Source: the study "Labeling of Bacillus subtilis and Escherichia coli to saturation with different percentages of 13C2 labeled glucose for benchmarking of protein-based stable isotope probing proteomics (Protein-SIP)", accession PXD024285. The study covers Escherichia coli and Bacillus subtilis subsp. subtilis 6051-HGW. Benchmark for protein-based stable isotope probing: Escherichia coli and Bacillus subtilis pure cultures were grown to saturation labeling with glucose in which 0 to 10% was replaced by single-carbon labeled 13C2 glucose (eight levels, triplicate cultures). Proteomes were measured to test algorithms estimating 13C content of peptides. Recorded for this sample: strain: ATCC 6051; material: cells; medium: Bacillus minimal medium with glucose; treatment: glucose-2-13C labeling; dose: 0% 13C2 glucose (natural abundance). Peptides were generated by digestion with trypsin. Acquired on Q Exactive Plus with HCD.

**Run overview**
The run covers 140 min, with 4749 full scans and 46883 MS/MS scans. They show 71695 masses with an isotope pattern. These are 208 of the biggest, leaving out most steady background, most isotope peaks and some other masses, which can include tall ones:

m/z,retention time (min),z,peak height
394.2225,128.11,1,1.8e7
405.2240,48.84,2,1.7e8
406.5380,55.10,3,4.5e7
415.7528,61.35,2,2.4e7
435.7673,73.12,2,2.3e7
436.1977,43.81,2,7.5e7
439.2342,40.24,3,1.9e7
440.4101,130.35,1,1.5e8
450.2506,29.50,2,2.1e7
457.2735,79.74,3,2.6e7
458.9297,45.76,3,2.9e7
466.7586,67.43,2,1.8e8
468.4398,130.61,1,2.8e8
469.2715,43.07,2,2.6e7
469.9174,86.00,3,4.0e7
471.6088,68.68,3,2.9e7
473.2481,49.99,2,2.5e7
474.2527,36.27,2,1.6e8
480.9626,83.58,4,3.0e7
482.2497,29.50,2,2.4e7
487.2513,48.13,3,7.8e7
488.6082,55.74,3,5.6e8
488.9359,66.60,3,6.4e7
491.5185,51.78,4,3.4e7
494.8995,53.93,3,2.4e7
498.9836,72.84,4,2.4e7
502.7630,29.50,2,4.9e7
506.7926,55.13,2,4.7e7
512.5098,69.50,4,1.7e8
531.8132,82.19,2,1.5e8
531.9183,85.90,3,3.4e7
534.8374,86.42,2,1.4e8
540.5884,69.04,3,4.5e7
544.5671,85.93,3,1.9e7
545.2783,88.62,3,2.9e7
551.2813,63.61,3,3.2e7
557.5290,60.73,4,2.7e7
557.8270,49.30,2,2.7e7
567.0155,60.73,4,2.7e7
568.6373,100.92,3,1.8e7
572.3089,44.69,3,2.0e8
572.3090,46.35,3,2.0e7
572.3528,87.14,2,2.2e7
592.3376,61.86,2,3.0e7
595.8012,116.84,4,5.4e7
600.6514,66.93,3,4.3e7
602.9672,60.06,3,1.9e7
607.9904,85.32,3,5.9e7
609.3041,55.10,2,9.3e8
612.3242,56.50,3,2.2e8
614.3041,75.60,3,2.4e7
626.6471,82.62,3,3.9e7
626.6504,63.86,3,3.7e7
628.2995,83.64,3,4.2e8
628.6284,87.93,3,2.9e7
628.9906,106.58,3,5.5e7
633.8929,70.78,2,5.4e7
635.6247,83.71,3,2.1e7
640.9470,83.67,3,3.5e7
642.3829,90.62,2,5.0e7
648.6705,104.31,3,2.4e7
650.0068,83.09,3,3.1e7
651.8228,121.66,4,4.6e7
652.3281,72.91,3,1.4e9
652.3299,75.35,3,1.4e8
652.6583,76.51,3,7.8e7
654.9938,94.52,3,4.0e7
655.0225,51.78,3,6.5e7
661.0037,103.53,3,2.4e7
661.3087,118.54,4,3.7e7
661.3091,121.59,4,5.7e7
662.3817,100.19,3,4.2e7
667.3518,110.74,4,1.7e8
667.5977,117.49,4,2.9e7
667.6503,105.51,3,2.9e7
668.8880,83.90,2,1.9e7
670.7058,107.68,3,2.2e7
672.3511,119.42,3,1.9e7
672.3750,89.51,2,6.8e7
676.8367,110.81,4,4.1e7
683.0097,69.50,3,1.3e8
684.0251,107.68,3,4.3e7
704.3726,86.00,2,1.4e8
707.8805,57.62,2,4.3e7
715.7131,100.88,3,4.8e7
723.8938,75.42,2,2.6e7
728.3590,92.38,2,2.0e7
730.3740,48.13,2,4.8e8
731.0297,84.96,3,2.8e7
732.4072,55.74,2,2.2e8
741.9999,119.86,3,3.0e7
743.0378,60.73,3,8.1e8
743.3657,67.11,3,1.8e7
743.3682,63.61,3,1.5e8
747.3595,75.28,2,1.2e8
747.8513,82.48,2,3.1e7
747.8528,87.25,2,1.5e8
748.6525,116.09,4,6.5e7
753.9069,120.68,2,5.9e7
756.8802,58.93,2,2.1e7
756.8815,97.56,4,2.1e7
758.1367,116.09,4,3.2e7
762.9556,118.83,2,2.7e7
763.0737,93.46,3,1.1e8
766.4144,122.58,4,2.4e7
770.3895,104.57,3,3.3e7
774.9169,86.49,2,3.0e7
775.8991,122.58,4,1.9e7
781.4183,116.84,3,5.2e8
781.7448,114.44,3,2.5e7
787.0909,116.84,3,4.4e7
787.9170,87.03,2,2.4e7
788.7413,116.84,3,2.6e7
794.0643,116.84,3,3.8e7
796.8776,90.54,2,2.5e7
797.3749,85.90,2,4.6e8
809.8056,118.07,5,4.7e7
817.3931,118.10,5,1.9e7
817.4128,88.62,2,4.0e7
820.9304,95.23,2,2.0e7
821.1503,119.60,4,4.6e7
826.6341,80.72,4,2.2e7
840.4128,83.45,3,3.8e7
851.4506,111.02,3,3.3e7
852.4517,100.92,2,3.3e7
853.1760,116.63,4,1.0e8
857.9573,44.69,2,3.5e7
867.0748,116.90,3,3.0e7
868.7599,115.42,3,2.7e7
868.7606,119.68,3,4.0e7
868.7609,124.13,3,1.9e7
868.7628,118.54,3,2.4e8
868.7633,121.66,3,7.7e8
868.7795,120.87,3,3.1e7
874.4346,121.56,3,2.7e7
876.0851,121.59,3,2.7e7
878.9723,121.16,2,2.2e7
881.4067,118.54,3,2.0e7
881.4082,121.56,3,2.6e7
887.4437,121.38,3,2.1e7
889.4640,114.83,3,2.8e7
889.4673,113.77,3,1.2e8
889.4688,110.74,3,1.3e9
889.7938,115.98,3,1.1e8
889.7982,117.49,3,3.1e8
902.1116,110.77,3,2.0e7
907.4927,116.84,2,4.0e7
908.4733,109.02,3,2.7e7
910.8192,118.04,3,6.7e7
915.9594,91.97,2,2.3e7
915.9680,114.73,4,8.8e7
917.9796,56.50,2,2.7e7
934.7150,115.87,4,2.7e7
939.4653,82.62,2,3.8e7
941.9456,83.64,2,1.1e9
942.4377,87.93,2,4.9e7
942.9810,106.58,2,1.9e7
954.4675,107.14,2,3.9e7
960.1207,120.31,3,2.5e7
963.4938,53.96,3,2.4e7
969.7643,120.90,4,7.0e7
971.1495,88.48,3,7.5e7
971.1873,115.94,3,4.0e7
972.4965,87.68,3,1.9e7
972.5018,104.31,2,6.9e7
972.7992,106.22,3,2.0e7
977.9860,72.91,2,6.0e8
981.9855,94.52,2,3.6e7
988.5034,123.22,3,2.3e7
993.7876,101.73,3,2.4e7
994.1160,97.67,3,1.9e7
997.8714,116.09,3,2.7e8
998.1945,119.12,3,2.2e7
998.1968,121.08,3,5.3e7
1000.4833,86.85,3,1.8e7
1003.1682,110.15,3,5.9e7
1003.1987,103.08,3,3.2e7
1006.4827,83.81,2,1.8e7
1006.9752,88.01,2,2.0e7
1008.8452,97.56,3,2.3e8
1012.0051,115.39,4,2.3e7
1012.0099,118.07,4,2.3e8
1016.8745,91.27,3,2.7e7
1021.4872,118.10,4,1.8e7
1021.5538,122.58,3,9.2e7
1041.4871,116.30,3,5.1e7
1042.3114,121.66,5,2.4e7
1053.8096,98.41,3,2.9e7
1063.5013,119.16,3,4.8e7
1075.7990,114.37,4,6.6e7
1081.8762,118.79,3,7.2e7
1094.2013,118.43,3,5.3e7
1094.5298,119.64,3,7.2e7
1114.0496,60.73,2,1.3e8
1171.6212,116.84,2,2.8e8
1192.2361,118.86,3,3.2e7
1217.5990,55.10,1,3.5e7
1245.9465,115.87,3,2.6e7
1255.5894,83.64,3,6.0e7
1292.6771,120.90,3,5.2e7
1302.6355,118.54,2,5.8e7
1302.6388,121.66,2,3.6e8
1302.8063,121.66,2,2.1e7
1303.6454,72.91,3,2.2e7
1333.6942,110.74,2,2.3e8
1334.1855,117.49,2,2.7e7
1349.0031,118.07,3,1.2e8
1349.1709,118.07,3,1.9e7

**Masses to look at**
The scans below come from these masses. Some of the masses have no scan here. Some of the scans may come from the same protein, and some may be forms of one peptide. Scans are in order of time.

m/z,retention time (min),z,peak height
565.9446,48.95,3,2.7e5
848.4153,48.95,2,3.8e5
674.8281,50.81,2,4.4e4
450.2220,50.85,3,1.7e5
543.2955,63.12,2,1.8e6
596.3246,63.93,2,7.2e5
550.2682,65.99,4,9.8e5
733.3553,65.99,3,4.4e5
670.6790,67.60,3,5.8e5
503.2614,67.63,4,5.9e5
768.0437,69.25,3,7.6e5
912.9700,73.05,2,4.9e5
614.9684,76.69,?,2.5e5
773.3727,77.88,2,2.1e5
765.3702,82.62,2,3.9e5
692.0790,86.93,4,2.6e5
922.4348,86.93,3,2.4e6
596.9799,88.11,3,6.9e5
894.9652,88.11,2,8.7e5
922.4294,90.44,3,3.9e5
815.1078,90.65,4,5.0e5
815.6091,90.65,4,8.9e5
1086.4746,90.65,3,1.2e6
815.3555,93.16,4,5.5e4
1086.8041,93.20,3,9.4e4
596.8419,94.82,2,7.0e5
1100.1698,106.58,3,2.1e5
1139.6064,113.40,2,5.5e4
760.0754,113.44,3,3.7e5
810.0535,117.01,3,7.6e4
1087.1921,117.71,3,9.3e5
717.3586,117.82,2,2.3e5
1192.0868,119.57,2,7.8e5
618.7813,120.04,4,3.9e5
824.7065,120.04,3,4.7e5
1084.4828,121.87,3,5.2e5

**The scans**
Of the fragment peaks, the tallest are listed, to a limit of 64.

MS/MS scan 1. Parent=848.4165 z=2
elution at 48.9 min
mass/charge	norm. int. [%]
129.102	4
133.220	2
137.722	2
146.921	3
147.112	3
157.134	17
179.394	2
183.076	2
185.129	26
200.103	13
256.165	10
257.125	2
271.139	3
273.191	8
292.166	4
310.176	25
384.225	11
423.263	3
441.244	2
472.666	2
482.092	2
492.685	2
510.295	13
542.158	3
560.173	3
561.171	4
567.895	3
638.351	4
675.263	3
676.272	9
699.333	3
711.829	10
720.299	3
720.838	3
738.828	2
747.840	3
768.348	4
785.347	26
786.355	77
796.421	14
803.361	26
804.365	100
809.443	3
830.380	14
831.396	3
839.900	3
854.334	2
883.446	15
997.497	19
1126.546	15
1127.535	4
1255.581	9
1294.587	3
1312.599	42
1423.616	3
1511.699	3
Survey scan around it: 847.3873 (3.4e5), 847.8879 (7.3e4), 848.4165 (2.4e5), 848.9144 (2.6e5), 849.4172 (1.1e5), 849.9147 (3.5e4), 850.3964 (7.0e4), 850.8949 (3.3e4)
Peaks accounted for:
1312.60 → y12
185.13 → b2
310.18 → y2
997.50 → y9
157.13 → a2
1126.55 → y10
883.45 → y8
796.42 → y7
510.30 → y4
200.10 → AQ internal
384.23 → b4
256.17 → b3
711.83 → y13-H2O(2+)
1255.58 → y11
129.10 → y1-H2O
638.35 → y5
292.17 → y2-H2O
747.84 → y14-NH3(2+)
699.33 → b7
147.11 → y1
423.26 → y3
271.14 → AAQ internal
839.90 → p-NH3(2+)
1294.59 → y12-H2O
1511.70 → y14
1423.62 → y13-NH3
720.84 → y13(2+)
441.24 → b5
257.13 → AQG internal
Proposed peptide: LAAQGEENSGTQSIYK 0.99

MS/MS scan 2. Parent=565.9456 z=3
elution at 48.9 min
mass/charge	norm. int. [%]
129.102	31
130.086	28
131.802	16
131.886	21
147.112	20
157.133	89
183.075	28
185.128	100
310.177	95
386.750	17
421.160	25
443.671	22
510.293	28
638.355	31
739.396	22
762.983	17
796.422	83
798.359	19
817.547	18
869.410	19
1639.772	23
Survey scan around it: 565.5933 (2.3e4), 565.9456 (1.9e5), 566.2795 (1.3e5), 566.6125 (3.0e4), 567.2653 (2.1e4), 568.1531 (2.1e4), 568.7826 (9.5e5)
The same neutral mass as scan 1, in a different charge state and at about the same time. Shared peaks include that scan's b2, y1, y2, y4, y5 and y7.
Peaks accounted for:
185.13 → b2
310.18 → y2
157.13 → a2
796.42 → y7
638.36 → y5
129.10 → y1-H2O
130.09 → y1-NH3
510.29 → y4
739.40 → y6
147.11 → y1
Proposed peptide: LAAQGEENSGTQSIYK 0.90

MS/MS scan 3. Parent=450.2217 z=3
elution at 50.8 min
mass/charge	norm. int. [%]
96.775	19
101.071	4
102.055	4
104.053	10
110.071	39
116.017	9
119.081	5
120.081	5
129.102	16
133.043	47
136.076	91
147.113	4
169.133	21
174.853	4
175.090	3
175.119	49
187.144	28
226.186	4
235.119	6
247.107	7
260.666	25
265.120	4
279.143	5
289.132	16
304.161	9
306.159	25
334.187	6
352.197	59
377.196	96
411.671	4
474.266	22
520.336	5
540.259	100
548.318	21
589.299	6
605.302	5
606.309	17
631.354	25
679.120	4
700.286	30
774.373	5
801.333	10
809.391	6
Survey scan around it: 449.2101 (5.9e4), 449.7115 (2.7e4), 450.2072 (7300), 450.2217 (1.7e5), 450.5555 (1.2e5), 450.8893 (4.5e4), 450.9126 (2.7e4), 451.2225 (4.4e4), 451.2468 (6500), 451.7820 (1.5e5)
Peaks accounted for:
540.26 → y4
377.20 → y3
136.08 → imm. Y
352.20 → b3
175.12 → y1
133.04 → imm. C(cam)
110.07 → imm. H
700.29 → y5
187.14 → a2
306.16 → y2
631.35 → b6-H2O
548.32 → b5
289.13 → y2-NH3
104.05 → imm. M
801.33 → y6
334.19 → b3-H2O
235.12 → HP internal
809.39 → b7
Proposed peptide: TIHPVTC(+57.02)YAMR 0.99

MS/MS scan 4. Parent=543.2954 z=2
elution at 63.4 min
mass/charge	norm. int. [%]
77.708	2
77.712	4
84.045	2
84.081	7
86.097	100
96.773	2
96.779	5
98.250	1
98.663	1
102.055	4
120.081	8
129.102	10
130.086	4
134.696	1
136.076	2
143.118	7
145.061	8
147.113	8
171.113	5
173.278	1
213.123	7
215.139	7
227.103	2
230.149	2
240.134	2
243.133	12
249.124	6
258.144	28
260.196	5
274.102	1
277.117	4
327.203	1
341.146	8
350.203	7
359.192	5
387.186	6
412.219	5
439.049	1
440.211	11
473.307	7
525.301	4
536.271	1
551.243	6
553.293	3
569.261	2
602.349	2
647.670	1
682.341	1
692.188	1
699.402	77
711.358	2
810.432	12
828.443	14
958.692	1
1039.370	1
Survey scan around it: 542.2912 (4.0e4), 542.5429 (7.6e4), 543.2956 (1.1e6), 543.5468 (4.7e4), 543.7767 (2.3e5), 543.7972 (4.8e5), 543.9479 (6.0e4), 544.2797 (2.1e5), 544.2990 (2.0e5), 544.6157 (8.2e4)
Peaks accounted for:
86.10 → imm. L/I
699.40 → y6
258.14 → b3
828.44 → y7
243.13 → LE internal
810.43 → y7-H2O
440.21 → PENV internal
129.10 → y1-H2O
147.11 → y1
341.15 → PEN internal
145.06 → b2
350.20 → y6(2+)
215.14 → LE-CO internal
84.08 → imm. K-NH3
143.12 → GL-CO internal
473.31 → y4
387.19 → b4
260.20 → y2
359.19 → a4
171.11 → GL internal
130.09 → y1-NH3
102.06 → imm. E
553.29 → PENVL internal
602.35 → y5
240.13 → b3-H2O
84.05 → imm. E-H2O
230.15 → a3
227.10 → EP internal
327.20 → NVL internal
Proposed peptide: SGLEPENVLK 0.99

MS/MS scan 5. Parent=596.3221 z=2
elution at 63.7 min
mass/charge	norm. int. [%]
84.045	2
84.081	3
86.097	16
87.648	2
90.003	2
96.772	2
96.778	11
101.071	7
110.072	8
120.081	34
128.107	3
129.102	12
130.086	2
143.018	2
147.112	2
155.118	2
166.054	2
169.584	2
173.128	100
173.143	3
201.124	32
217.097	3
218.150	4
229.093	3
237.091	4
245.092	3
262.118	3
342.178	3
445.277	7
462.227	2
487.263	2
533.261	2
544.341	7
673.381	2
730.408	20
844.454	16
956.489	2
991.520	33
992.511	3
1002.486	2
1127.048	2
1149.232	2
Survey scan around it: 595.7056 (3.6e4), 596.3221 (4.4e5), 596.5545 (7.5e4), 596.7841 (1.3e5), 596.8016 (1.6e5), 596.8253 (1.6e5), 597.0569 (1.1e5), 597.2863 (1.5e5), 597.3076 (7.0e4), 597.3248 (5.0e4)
Peaks accounted for:
173.13 → a2
120.08 → imm. F
991.52 → y9
201.12 → b2
730.41 → y7
844.45 → y8
86.10 → imm. L/I
129.10 → y1-H2O
445.28 → y4
544.34 → y5
218.15 → y2
262.12 → FN internal
84.08 → imm. K-NH3
147.11 → y1
130.09 → y1-NH3
487.26 → y9-H2O(2+)
84.05 → imm. E-H2O
673.38 → y6
956.49 → b9-H2O
Proposed peptide: TVFNGEVNIAK 0.99

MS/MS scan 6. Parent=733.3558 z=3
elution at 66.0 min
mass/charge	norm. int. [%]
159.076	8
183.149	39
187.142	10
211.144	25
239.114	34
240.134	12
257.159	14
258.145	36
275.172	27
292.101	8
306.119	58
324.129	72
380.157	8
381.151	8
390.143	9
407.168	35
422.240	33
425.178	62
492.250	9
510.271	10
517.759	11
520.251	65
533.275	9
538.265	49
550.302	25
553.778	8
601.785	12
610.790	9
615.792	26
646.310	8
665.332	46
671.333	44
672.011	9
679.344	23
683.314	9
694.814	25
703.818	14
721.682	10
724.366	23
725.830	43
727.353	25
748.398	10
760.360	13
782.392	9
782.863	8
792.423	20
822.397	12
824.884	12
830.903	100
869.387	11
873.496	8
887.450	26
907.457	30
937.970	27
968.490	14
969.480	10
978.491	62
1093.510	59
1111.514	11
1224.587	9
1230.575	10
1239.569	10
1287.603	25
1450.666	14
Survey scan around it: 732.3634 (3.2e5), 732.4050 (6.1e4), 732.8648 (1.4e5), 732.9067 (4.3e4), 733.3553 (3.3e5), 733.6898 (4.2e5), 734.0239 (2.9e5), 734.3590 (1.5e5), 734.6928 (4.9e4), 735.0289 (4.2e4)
Peaks accounted for:
830.90 → y14(2+)
324.13 → b3
520.25 → b5-H2O
978.49 → y8
425.18 → b4
1093.51 → y9
306.12 → b3-H2O
538.27 → b5
671.33 → y17(3+)
725.83 → y12(2+)
183.15 → LP-CO internal
258.15 → y2-NH3
407.17 → b4-H2O
239.11 → HT internal
422.24 → y3
907.46 → y7
275.17 → y2
937.97 → y16(2+)
615.79 → y10(2+)
887.45 → y15(2+)
211.14 → LP internal
550.30 → y4
1287.60 → y11
727.35 → p-H2O(3+)
694.81 → b13-H2O(2+)
679.34 → y5
792.42 → y6
1450.67 → y12
968.49 → b9
703.82 → b13(2+)
257.16 → y2-H2O
760.36 → b14(2+)
824.88 → b15(2+)
601.79 → b11-H2O(2+)
822.40 → y14-NH3(2+)
510.27 → a5
748.40 → b7
1230.58 → y10
683.31 → PIYGHD internal
533.28 → y4-NH3
610.79 → b11(2+)
646.31 → b12(2+)
159.08 → a2
381.15 → GHDA internal
Proposed peptide: GEHTLPIYGHDADIEQFQK 0.99

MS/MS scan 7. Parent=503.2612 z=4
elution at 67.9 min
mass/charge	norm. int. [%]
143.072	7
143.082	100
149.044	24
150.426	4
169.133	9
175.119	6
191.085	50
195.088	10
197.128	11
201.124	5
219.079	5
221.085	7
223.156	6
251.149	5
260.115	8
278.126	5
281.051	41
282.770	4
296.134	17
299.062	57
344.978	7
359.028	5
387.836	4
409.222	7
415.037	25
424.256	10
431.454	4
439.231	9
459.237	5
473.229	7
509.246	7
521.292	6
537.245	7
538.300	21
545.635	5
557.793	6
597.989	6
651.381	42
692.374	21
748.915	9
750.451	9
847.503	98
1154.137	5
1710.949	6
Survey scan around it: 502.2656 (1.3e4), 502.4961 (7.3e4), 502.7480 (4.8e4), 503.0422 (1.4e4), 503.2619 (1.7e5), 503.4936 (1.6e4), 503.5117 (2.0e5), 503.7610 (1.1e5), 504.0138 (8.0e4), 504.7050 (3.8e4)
Peaks accounted for:
847.50 → y7
191.09 → a2
651.38 → y5
692.37 → y12(2+)
538.30 → y4
296.13 → ASH internal
197.13 → PV internal
195.09 → GH internal
424.26 → y7(2+)
439.23 → y3
748.92 → y13(2+)
169.13 → PV-CO internal
750.45 → y6
409.22 → ASHI internal
597.99 → y16(3+)
521.29 → y9(2+)
223.16 → HI-CO internal
175.12 → y1
278.13 → ASH-H2O internal
251.15 → HI internal
219.08 → b2
Proposed peptide: SMASHILNDGHPVLVYTR 0.99

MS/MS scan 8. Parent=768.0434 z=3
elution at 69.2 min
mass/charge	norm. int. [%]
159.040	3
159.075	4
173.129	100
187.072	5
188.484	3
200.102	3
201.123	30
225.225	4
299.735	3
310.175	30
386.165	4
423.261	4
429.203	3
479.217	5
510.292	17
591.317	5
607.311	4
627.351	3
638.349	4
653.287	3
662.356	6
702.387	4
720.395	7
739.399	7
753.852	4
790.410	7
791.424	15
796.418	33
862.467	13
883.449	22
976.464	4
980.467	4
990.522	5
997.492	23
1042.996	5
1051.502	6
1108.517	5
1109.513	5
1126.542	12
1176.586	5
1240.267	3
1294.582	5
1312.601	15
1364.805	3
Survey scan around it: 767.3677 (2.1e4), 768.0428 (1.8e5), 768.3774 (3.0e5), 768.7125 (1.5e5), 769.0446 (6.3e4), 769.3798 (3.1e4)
Relative to scan 1, this peptide measures about 606.29 Da heavier. Shared peaks include scan 1's y3, y4, y5, y7, y8, y9, y10 and y12. Shifted by that mass: scan 1's b2 to 791.42 (b7 here), b3 to 862.47 (b8 here), b4 to 990.52 (b9 here).
Peaks accounted for:
173.13 → a2
796.42 → y7
310.18 → y2
201.12 → b2
997.49 → y9
883.45 → y8
510.29 → y4
791.42 → b7
1312.60 → y12
862.47 → b8
1126.54 → y10
739.40 → y6
720.40 → b6
1051.50 → y19(2+)
1294.58 → y12-H2O
1176.59 → b11
1109.51 → y10-NH3
1108.52 → y10-H2O
479.22 → b4
1043.00 → y19-NH3(2+)
990.52 → b9
187.07 → GE internal
423.26 → y3
702.39 → b6-H2O
159.08 → GT internal
980.47 → y9-NH3
386.17 → AQGE internal
638.35 → y5
607.31 → b5
753.85 → b14(2+)
200.10 → AQ internal
Proposed peptide: SLYDKLAAQGEENSGTQSIYK 0.99

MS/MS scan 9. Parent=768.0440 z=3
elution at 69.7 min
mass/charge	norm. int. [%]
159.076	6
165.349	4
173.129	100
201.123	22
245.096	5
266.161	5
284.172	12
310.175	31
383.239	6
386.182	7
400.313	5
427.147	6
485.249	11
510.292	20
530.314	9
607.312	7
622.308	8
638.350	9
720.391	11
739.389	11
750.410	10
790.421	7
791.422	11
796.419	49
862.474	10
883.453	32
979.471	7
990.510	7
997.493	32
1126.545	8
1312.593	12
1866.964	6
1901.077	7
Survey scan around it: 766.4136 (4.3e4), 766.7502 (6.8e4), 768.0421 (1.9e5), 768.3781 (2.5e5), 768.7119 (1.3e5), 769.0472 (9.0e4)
The same precursor as scan 8 and at about the same time. Shared peaks include scan 8's y4, y5, y6, y7, y8, y9, y10 and y12.
Peaks accounted for:
173.13 → a2
796.42 → y7
883.45 → y8
997.49 → y9
310.18 → y2
201.12 → b2
510.29 → y4
1312.59 → y12
791.42 → b7
739.39 → y6
720.39 → b6
862.47 → b8
638.35 → y5
1126.55 → y10
979.47 → y9-H2O
990.51 → b9
607.31 → b5
159.08 → GT internal
Proposed peptide: SLYDKLAAQGEENSGTQSIYK 0.99

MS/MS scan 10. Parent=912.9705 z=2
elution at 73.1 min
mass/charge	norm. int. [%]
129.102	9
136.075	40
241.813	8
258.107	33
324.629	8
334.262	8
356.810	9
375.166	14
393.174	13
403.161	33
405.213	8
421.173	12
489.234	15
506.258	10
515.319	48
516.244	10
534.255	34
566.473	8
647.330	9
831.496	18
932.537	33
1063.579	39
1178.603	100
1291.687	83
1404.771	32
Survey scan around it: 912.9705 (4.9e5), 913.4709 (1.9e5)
Peaks accounted for:
1178.60 → y11
1291.69 → y12
515.32 → y5
136.08 → imm. Y
1063.58 → y10
534.26 → b5
258.11 → b3
932.54 → y9
403.16 → b4-H2O
1404.77 → y13
831.50 → y8
393.17 → a4
421.17 → b4
506.26 → a5
516.24 → b5-H2O
129.10 → y1-H2O
405.21 → GAYL internal
Proposed peptide: EGAYLIDMTTSKPSLAK 0.99

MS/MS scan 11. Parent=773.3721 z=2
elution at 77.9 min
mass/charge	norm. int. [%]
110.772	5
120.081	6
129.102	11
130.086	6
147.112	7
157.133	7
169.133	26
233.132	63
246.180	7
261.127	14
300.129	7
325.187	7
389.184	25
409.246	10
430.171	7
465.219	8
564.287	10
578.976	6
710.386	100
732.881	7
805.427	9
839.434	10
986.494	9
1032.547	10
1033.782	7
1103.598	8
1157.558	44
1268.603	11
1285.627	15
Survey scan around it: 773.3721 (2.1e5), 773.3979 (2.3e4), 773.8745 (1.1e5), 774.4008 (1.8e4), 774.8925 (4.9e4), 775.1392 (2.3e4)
Peaks accounted for:
710.39 → y6
233.13 → a2
1157.56 → y10
389.18 → b3
1285.63 → y11
261.13 → b2
129.10 → y1-H2O
1268.60 → y11-NH3
839.43 → y7
409.25 → y3
986.49 → y8
325.19 → b3-CH4SO
147.11 → y1
246.18 → y2
300.13 → QGN internal
120.08 → imm. F
130.09 → y1-NH3
Proposed peptide: M(+15.99)LQGNFEPGFYVK 0.99

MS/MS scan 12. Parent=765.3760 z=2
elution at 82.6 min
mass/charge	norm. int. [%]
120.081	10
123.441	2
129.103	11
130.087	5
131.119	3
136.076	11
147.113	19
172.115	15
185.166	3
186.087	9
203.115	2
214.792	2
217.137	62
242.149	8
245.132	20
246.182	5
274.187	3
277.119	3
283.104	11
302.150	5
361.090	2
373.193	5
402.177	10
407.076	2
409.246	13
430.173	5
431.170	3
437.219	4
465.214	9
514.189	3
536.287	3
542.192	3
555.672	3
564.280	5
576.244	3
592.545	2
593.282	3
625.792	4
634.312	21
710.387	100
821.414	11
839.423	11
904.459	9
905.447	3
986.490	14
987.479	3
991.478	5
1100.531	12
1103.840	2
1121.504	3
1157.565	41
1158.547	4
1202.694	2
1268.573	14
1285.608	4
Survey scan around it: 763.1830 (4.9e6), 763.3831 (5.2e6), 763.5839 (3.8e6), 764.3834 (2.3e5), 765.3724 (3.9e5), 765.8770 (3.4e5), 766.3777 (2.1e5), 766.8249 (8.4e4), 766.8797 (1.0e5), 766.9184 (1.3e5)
Against scan 11, this peptide measures about 15.99 Da lighter. The peaks in common include scan 11's y1, y2, y3, y6, y7, y8, y10 and y11. Shifted by that mass: scan 11's b2 to 245.13, b3 to 373.19.
Peaks accounted for:
710.39 → y6
217.14 → a2
1157.57 → y10
634.31 → y11-H2O(2+)
245.13 → b2
147.11 → y1
1268.57 → y11-NH3
986.49 → y8
409.25 → y3
1100.53 → y9
839.42 → y7
129.10 → y1-H2O
821.41 → y7-H2O
136.08 → imm. Y
120.08 → imm. F
186.09 → QG internal
465.21 → PGFY internal
242.15 → LQ internal
130.09 → y1-NH3
564.28 → PGFYV internal
373.19 → b3
246.18 → y2
302.15 → PGF internal
1285.61 → y11
1121.50 → b10
277.12 → FE internal
Proposed peptide: MLQGNFEPGFYVK 0.99

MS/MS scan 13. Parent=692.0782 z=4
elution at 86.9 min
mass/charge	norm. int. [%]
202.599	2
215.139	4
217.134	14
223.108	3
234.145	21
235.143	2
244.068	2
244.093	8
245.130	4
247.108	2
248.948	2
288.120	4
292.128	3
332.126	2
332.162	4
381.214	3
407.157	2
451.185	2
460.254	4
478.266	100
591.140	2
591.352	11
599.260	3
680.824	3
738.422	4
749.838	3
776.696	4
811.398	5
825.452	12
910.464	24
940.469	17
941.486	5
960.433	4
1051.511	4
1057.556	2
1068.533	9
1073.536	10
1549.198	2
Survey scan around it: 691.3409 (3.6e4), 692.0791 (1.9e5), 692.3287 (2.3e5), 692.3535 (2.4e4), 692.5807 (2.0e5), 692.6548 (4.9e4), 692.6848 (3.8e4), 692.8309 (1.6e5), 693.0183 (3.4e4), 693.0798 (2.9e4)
Peaks accounted for:
478.27 → y4
910.46 → b9
234.15 → y2
940.47 → y8
217.13 → PF-CO internal
825.45 → y7
591.35 → y5
1073.54 → b10
1068.53 → y9
244.09 → QD internal
811.40 → b8
215.14 → b2
245.13 → PF internal
460.25 → y4-H2O
738.42 → y6
332.16 → PFS internal
288.12 → TAD internal
1051.51 → y9-NH3
292.13 → YQ internal
680.82 → b13(2+)
381.21 → y3
451.19 → YTAD internal
407.16 → YQD internal
Proposed peptide: ITDGSHTVVYTADSSYQDSFIPFSK 0.99

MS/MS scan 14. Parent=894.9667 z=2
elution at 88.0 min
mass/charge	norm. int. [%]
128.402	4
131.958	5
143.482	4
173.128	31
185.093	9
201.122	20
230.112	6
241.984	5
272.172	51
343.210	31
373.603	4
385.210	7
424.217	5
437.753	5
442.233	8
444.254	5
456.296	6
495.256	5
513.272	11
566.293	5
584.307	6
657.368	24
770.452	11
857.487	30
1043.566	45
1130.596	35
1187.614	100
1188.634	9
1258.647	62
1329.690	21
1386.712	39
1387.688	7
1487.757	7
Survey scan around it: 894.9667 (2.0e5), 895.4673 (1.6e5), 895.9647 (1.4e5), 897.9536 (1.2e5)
Peaks accounted for:
1187.61 → y11
1258.65 → y12
272.17 → y2
1043.57 → y9
1386.71 → y14
1130.60 → y10
343.21 → y3
173.13 → a2
857.49 → y8
657.37 → y6
1329.69 → y13
201.12 → b2
513.27 → b6-H2O
770.45 → y7
442.23 → b5-H2O
385.21 → b4-H2O
1487.76 → y15
456.30 → y4
584.31 → b7-H2O
230.11 → TGA internal
Proposed peptide: SITTGAAGSWSLSNLAPR 0.99

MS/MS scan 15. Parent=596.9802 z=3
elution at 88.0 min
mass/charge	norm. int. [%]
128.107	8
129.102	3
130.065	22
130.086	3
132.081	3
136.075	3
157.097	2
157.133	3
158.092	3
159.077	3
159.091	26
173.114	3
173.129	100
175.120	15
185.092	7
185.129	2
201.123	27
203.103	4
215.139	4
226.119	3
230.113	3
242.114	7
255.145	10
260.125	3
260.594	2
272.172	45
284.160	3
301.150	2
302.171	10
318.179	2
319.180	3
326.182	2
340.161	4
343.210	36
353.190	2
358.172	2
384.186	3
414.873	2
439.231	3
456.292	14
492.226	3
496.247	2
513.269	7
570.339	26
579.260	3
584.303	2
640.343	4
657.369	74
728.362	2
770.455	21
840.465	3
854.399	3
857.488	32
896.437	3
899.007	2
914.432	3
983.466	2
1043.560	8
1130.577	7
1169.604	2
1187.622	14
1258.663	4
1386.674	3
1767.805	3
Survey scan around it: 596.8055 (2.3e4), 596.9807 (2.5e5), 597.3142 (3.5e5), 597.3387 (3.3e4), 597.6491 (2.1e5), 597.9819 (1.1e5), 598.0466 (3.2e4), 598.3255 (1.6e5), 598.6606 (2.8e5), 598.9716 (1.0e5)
The same neutral mass as scan 14, in a different charge state and at about the same time. Shared peaks include that scan's y3, y4, y6, y7, y8, y9, y11 and y12.
Peaks accounted for:
173.13 → a2
657.37 → y6
272.17 → y2
343.21 → y3
857.49 → y8
201.12 → b2
159.09 → imm. W
570.34 → y5
770.46 → y7
175.12 → y1
456.29 → y4
1187.62 → y11
302.17 → b3
255.15 → y2-NH3
1043.56 → y9
185.09 → TT-H2O internal
242.11 → TTG-H2O internal
513.27 → b6-H2O
1258.66 → y12
640.34 → y6-NH3
203.10 → TT internal
215.14 → IT internal
159.08 → TG internal
230.11 → TGA internal
914.43 → b10-H2O
157.13 → LA-CO internal
158.09 → y1-NH3
840.47 → y8-NH3
284.16 → b3-H2O
260.13 → TTG internal
584.30 → b7-H2O
1169.60 → y11-H2O
301.15 → TGAA internal
326.18 → y3-NH3
185.13 → LA internal
728.36 → b9-H2O
Proposed peptide: SITTGAAGSWSLSNLAPR 0.99

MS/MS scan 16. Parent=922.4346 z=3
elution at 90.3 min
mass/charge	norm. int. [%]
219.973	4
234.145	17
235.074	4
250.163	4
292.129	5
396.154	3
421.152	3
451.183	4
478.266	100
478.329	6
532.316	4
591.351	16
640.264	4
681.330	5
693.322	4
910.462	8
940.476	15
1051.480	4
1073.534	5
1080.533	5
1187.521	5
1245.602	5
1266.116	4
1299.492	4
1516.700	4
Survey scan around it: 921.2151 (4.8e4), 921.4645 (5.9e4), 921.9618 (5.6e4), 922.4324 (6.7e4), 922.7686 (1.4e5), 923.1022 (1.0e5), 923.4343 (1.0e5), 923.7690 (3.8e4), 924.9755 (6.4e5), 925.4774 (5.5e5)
The same neutral mass as scan 13, in a different charge state, but 3 min later. Shared peaks include that scan's b9, b10, y2, y4, y5 and y8.
Peaks accounted for:
478.27 → y4
234.15 → y2
591.35 → y5
940.48 → y8
910.46 → b9
1073.53 → b10
1245.60 → b12
292.13 → YQ internal
1516.70 → b15-H2O
451.18 → YTAD internal
Proposed peptide: ITDGSHTVVYTADSSYQDSFIPFSK 0.90

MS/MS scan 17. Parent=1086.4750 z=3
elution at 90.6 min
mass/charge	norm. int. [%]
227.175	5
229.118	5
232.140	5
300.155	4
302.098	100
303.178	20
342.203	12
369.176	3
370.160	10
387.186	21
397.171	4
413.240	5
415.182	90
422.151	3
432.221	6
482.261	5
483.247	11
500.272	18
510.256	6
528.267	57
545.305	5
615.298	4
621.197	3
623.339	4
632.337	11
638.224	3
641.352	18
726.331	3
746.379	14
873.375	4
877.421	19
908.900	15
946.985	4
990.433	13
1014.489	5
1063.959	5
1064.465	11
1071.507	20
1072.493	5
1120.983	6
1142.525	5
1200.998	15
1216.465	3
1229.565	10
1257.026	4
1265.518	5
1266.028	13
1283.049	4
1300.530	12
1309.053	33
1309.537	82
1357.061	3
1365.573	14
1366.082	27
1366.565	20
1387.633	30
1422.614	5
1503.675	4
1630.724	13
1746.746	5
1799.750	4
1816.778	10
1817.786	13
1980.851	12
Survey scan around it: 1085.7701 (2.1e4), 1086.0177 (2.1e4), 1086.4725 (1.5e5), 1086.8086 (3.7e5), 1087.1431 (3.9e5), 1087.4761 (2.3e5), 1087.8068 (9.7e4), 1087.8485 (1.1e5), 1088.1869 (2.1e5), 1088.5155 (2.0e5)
Peaks accounted for:
302.10 → b3
415.18 → b4
528.27 → b5
1309.05 → y24(2+)
1387.63 → y14
1366.08 → y25(2+) 13C
387.19 → a4
1071.51 → y10
303.18 → y3
877.42 → y8
500.27 → a5
641.35 → b6
1201.00 → y22(2+)
908.90 → y18(2+)
746.38 → y7
1365.57 → y25(2+)
990.43 → y19(2+)
1630.72 → y16
1817.79 → y18 13C
1266.03 → y23(2+) 13C
1300.53 → y24-NH3(2+)
342.20 → DLL internal
1064.47 → y20(2+) 13C
632.34 → y6
1816.78 → y18
1229.57 → y12
1120.98 → y21(2+)
432.22 → y4
510.26 → b5-H2O
545.31 → y5
413.24 → ADLL internal
1014.49 → y9
1063.96 → y20(2+)
229.12 → DL internal
232.14 → y2
1265.52 → y23(2+)
227.18 → LL internal
1142.53 → y11
1257.03 → y23-NH3(2+)
300.16 → ADL internal
1799.75 → y18-NH3
615.30 → y12(2+)
623.34 → b6-H2O
397.17 → b4-H2O
873.38 → y17(2+)
422.15 → C(+57.02)NF internal
1357.06 → b25(2+)
Proposed peptide: DADLLISEC(+57.02)NFYADQDGTSAGHMNSLEAGR 0.99

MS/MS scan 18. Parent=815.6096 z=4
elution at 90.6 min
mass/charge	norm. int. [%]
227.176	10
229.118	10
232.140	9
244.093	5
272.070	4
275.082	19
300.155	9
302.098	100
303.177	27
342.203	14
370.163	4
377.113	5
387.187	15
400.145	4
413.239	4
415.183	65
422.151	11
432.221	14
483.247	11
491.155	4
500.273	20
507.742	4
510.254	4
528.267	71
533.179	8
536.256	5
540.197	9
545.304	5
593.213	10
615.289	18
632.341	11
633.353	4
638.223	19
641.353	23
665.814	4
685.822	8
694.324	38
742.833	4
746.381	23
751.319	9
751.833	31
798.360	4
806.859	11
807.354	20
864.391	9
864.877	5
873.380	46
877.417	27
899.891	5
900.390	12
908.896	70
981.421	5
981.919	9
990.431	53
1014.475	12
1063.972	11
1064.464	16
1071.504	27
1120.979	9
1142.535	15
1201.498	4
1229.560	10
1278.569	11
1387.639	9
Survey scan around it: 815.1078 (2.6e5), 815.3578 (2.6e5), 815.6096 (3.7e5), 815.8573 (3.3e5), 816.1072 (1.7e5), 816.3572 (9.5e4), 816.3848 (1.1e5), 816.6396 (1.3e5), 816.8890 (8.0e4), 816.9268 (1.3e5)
Peaks accounted for:
302.10 → b3
528.27 → b5
908.90 → y18(2+)
415.18 → b4
990.43 → y19(2+)
873.38 → y17(2+)
694.32 → y14(2+)
751.83 → y15(2+)
303.18 → y3
877.42 → y8
1071.50 → y10
746.38 → y7
641.35 → b6
500.27 → a5
807.35 → y16-NH3(2+)
275.08 → C(+57.02)N internal
615.29 → y12(2+)
387.19 → a4
1142.54 → y11
432.22 → y4
342.20 → DLL internal
900.39 → y18-NH3(2+)
1014.48 → y9
632.34 → y6
422.15 → C(+57.02)NF internal
1278.57 → b11
1063.97 → y20(2+)
806.86 → y16-H2O(2+)
227.18 → LL internal
1229.56 → y12
229.12 → DL internal
1387.64 → y14
300.16 → ADL internal
981.92 → y19-NH3(2+)
1120.98 → y21(2+)
232.14 → y2
685.82 → y14-NH3(2+)
377.11 → SEC(+57.02) internal
899.89 → y18-H2O(2+)
244.09 → DQ internal
536.26 → y10(2+)
981.42 → y19-H2O(2+)
545.30 → y5
864.88 → y17-NH3(2+)
510.25 → b5-H2O
665.81 → y13(2+)
413.24 → ADLL internal
742.83 → y15-H2O(2+)
491.16 → SEC(+57.02)N internal
507.74 → y9(2+)
Proposed peptide: DADLLISEC(+57.02)NFYADQDGTSAGHMNSLEAGR via the M+2 peak 0.99

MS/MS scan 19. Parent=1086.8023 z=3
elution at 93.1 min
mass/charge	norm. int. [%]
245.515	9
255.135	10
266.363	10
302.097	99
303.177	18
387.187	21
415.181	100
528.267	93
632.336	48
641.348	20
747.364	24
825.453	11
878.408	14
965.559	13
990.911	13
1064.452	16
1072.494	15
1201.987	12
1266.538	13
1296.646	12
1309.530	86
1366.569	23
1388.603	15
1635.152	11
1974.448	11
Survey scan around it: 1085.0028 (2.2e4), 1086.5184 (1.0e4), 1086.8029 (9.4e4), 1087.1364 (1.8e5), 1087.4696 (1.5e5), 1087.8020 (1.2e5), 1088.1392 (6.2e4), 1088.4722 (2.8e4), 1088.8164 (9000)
Compared with scan 17, this peptide measures about 0.98 Da heavier. Recurring here: that scan's b3, b4, b5, b6, y3 and y6. Moved by the same mass, divided by the ion's charge: scan 17's y7 to 747.36, y8 to 878.41, y10 to 1072.49, y14 to 1388.60, y19(2+) to 990.91.
Peaks accounted for:
415.18 → b4
302.10 → b3
528.27 → b5
1309.53 → y24(2+)
632.34 → y6
747.36 → y7
387.19 → a4
641.35 → b6
303.18 → y3
1064.45 → y20(2+)
1388.60 → y14
1072.49 → y10
878.41 → y8
990.91 → y19(2+)
Proposed peptide: DADLLISEC(+57.02)NFYADQDGTSAGHMN(+0.98)SLEAGR 0.90

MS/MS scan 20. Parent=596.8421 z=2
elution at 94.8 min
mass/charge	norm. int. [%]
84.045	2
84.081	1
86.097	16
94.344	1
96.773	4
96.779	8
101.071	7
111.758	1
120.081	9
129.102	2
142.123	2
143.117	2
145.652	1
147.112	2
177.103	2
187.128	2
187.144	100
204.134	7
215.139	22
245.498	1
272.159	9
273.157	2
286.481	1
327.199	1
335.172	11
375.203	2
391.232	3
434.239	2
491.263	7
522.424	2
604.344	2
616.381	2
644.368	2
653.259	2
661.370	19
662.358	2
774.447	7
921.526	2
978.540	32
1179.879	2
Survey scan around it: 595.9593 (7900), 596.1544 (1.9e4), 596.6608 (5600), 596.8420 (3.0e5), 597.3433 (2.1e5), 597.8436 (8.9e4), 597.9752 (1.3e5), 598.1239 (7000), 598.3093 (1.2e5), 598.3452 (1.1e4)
Peaks accounted for:
187.14 → a2
978.54 → y10
215.14 → b2
661.37 → y7
86.10 → imm. L/I
335.17 → y3
272.16 → b3
120.08 → imm. F
774.45 → y8
204.13 → y2
491.26 → y5
921.53 → y9
434.24 → y4
147.11 → y1
129.10 → y1-H2O
604.34 → y6
375.20 → GFIG internal
327.20 → GLGV internal
84.08 → imm. K-NH3
Proposed peptide: TIGFIGLGVMGK 0.99

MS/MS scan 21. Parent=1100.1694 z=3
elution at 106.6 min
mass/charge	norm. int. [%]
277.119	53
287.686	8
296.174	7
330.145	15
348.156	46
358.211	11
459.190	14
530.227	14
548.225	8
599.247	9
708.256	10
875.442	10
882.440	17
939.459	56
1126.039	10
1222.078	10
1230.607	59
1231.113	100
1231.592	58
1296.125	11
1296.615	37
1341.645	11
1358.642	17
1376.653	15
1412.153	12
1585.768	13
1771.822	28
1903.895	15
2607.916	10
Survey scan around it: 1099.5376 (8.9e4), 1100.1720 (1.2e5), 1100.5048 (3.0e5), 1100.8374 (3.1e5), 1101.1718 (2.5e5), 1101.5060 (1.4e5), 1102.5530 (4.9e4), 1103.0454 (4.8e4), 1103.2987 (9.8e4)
Peaks accounted for:
1230.61 → y12
939.46 → y10
277.12 → FE internal
348.16 → b3
1771.82 → y17
882.44 → y9
1358.64 → y13
330.15 → b3-H2O
530.23 → b5-H2O
459.19 → b4-H2O
1585.77 → y15
1296.13 → y24(2+)
358.21 → PIF internal
1222.08 → y23-NH3(2+)
708.26 → b6
548.23 → b5
Proposed peptide: EAFEAC(+57.02)MPIFSLMGENIQYQGPAGSGQHTK 0.90

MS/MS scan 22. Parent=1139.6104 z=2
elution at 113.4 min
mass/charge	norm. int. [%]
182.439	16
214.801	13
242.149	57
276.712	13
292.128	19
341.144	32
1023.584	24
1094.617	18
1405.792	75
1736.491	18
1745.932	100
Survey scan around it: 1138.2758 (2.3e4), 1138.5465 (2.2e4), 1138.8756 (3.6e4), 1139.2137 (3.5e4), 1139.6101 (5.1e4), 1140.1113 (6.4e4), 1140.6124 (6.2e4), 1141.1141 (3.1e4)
Peaks accounted for:
1745.93 → y16
1405.79 → y13
242.15 → b3
341.14 → QPD internal
1023.58 → y9
292.13 → YQ internal
1094.62 → y10
Proposed peptide: GIAYQPDQPLTAGPFTITFLK 0.90

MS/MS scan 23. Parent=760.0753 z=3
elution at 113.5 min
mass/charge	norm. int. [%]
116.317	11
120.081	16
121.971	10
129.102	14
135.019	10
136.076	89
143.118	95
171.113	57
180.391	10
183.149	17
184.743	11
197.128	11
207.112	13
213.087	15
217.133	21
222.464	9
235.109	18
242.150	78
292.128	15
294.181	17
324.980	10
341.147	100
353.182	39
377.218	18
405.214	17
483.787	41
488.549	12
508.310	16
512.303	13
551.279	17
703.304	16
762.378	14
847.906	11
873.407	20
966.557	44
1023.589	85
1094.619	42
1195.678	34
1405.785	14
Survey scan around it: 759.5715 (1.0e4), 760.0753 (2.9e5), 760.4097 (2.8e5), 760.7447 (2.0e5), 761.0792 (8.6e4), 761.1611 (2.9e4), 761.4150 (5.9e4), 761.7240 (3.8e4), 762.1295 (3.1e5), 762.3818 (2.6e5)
The same neutral mass as scan 22, in a different charge state and at about the same time. Shared peaks include scan 22's b3, y9, y10 and y13.
Peaks accounted for:
341.15 → QPD internal
143.12 → a2
136.08 → imm. Y
1023.59 → y9
242.15 → b3
171.11 → b2
966.56 → y8
1094.62 → y10
483.79 → y8(2+)
1195.68 → y11
873.41 → b8
377.22 → a4
235.11 → AY internal
551.28 → PDQPL internal
405.21 → b4
508.31 → y4
120.08 → imm. F
292.13 → YQ internal
213.09 → PD internal
129.10 → y1-H2O
1405.79 → y13
207.11 → AY-CO internal
512.30 → y9(2+)
Proposed peptide: GIAYQPDQPLTAGPFTITFLK 0.90

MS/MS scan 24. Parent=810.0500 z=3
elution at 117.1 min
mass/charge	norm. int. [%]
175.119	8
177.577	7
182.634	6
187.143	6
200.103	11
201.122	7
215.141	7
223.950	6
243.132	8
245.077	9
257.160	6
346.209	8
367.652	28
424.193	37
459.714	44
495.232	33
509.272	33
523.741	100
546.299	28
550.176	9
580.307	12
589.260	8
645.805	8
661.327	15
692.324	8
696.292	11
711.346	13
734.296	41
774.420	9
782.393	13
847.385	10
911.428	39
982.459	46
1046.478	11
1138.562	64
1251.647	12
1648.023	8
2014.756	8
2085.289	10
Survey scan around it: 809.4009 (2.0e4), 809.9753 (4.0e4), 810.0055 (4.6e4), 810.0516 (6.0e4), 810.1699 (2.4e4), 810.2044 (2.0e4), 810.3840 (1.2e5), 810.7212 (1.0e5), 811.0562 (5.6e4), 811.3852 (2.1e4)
Peaks accounted for:
1138.56 → y11
982.46 → y9
734.30 → b6
911.43 → y8
509.27 → y4
782.39 → y7
711.35 → y6
1251.65 → y12
580.31 → y5
1046.48 → b10
200.10 → AQ internal
847.39 → b7
550.18 → b4
346.21 → y3
257.16 → y2-H2O
Proposed peptide: M(+15.99)C(+57.02)NQIAIAAGMIGVAEAMAYAQK 0.90

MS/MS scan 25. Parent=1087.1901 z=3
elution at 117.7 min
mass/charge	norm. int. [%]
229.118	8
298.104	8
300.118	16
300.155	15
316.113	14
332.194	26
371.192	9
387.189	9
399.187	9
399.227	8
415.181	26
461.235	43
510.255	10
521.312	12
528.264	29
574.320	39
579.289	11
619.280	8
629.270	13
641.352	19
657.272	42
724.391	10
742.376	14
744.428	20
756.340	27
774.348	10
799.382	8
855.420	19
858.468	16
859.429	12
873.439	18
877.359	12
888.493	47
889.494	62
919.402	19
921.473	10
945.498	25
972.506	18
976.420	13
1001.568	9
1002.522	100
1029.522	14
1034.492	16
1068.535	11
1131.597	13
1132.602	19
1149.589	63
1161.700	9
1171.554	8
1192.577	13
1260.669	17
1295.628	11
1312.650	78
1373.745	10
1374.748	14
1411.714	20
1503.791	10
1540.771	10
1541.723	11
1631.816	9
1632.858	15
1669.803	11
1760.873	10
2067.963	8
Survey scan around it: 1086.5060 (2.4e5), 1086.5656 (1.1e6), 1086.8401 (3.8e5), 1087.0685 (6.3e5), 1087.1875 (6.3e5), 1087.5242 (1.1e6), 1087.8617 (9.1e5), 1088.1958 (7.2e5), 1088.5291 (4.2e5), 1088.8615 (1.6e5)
Peaks accounted for:
1002.52 → y10
1312.65 → y12
1149.59 → y11
461.24 → y4
657.27 → PSDVEE internal
574.32 → y5
528.26 → b5
332.19 → y3
415.18 → b4
945.50 → y9
1411.71 → y13
744.43 → y7
641.35 → b6
855.42 → b8-H2O
972.51 → b9
873.44 → b8
858.47 → y8
300.12 → PSD internal
1034.49 → y19(2+)
316.11 → b3
1029.52 → b10
1192.58 → b11
1669.80 → y15
1295.63 → y12-NH3
724.39 → b7-H2O
1540.77 → y14
510.26 → b5-H2O
387.19 → a4
399.19 → PSDV internal
2067.96 → y19
298.10 → b3-H2O
Proposed peptide: EADVIITMVGYPSDVEEVYFGSNGIIENAK 0.99
Probably co-isolated: IDALQEELEEIPVIQEFR [z=2] - b2 229.12, b3 300.16, y4 579.29, b7 799.38, y7 888.49

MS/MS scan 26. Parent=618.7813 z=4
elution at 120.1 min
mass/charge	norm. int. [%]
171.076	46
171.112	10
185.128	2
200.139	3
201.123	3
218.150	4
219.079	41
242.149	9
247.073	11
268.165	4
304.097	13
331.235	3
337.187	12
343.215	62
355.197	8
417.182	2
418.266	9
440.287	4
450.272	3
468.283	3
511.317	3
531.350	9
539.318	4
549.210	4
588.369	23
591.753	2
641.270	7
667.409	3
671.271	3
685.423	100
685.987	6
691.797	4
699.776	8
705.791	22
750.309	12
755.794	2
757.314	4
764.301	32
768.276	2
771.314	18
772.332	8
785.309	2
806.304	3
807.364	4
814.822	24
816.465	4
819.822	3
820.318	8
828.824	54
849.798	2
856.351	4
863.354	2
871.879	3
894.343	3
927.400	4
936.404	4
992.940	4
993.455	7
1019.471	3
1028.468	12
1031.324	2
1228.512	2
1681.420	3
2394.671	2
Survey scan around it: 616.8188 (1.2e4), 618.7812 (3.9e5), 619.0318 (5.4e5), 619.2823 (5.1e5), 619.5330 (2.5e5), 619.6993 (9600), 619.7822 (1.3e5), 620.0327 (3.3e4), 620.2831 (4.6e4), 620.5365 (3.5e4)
Peaks accounted for:
685.42 → y7
343.22 → y7(2+)
219.08 → a2
588.37 → y6
304.10 → b3
1028.47 → y19(2+)
247.07 → b2
171.11 → GI internal
418.27 → y4
242.15 → GIA internal
531.35 → y5
355.20 → PGLS internal
268.17 → PGL internal
936.40 → y17(2+)
218.15 → y2
539.32 → PGLSLA internal
927.40 → y17-H2O(2+)
807.36 → y15(2+)
992.94 → y18(2+)
816.47 → y8
200.14 → y2-H2O
871.88 → y16(2+)
1019.47 → y19-H2O(2+)
468.28 → PGLSL internal
331.24 → y3
201.12 → y2-NH3
667.41 → y7-H2O
417.18 → b4
185.13 → IA internal
Proposed peptide: DMGIALEEAELMGEEMPGLSLAK and a calcium ion in place of two protons (+37.947 Da), position not fixed by the fragments 0.90

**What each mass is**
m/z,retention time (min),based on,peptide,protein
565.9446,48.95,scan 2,LAAQGEENSGTQSIYK,ykwC
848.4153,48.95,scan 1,LAAQGEENSGTQSIYK,ykwC
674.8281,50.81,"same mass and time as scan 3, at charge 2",TIHPVTC(+57.02)YAMR,yhfI
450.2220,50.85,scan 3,TIHPVTC(+57.02)YAMR,yhfI
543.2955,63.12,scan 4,SGLEPENVLK,ykwC
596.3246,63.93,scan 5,TVFNGEVNIAK,yhfI
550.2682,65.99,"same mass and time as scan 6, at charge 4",GEHTLPIYGHDADIEQFQK,yhfI
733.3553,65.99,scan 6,GEHTLPIYGHDADIEQFQK,yhfI
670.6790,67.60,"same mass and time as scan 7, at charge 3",SMASHILNDGHPVLVYTR,ykwC
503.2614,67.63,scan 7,SMASHILNDGHPVLVYTR,ykwC
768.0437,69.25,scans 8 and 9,SLYDKLAAQGEENSGTQSIYK,ykwC
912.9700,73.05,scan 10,EGAYLIDMTTSKPSLAK,ykwC
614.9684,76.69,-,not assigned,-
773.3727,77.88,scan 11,M(+15.99)LQGNFEPGFYVK,ykwC
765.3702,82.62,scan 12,MLQGNFEPGFYVK,ykwC
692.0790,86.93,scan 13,ITDGSHTVVYTADSSYQDSFIPFSK,yhfI
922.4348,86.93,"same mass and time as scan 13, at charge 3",ITDGSHTVVYTADSSYQDSFIPFSK,yhfI
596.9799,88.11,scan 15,SITTGAAGSWSLSNLAPR,ykwC
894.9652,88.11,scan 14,SITTGAAGSWSLSNLAPR,ykwC
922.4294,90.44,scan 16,ITDGSHTVVYTADSSYQDSFIPFSK,yhfI
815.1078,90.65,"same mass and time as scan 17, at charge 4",DADLLISEC(+57.02)NFYADQDGTSAGHMNSLEAGR,yhfI
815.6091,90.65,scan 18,DADLLISEC(+57.02)NFYADQDGTSAGHMNSLEAGR via the M+2 peak,yhfI
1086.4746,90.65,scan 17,DADLLISEC(+57.02)NFYADQDGTSAGHMNSLEAGR,yhfI
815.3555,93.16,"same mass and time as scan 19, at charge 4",DADLLISEC(+57.02)NFYADQDGTSAGHMN(+0.98)SLEAGR,yhfI
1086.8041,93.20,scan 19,DADLLISEC(+57.02)NFYADQDGTSAGHMN(+0.98)SLEAGR,yhfI
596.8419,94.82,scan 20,TIGFIGLGVMGK,ykwC
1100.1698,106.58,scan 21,EAFEAC(+57.02)MPIFSLMGENIQYQGPAGSGQHTK,ykwC
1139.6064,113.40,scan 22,GIAYQPDQPLTAGPFTITFLK,yhfI
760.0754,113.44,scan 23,GIAYQPDQPLTAGPFTITFLK,yhfI
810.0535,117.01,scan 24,M(+15.99)C(+57.02)NQIAIAAGMIGVAEAMAYAQK,ykwC
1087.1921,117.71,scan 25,EADVIITMVGYPSDVEEVYFGSNGIIENAK,ykwC
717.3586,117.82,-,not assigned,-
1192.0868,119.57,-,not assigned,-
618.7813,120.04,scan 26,DMGIALEEAELMGEEMPGLSLAK + a calcium ion in place of two protons (+37.947 Da) (site open),ykwC
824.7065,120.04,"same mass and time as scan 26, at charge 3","DMGIALEEAELMGEEMPGLSLAK plus a calcium ion in place of two protons (+37.947 Da), site not determined",ykwC
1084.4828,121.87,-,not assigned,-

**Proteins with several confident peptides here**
- Scans 1, 2, 4, 7, 8, 9, 10, 11, 12, 14, 15, 20, 21, 24, 25 and 26: 12 peptides of Uncharacterized oxidoreductase YkwC (ykwC, O34948). These scans cover residues 4-33, 58-104, 143-236 and 241-284 of its 288 residues.
- Scans 3, 5, 6, 13, 16, 17, 18, 19, 22 and 23: 6 peptides of Probable metallo-hydrolase YhfI (yhfI, O07607). These scans cover residues 84-102, 111-197 and 227-237 of its 244 residues.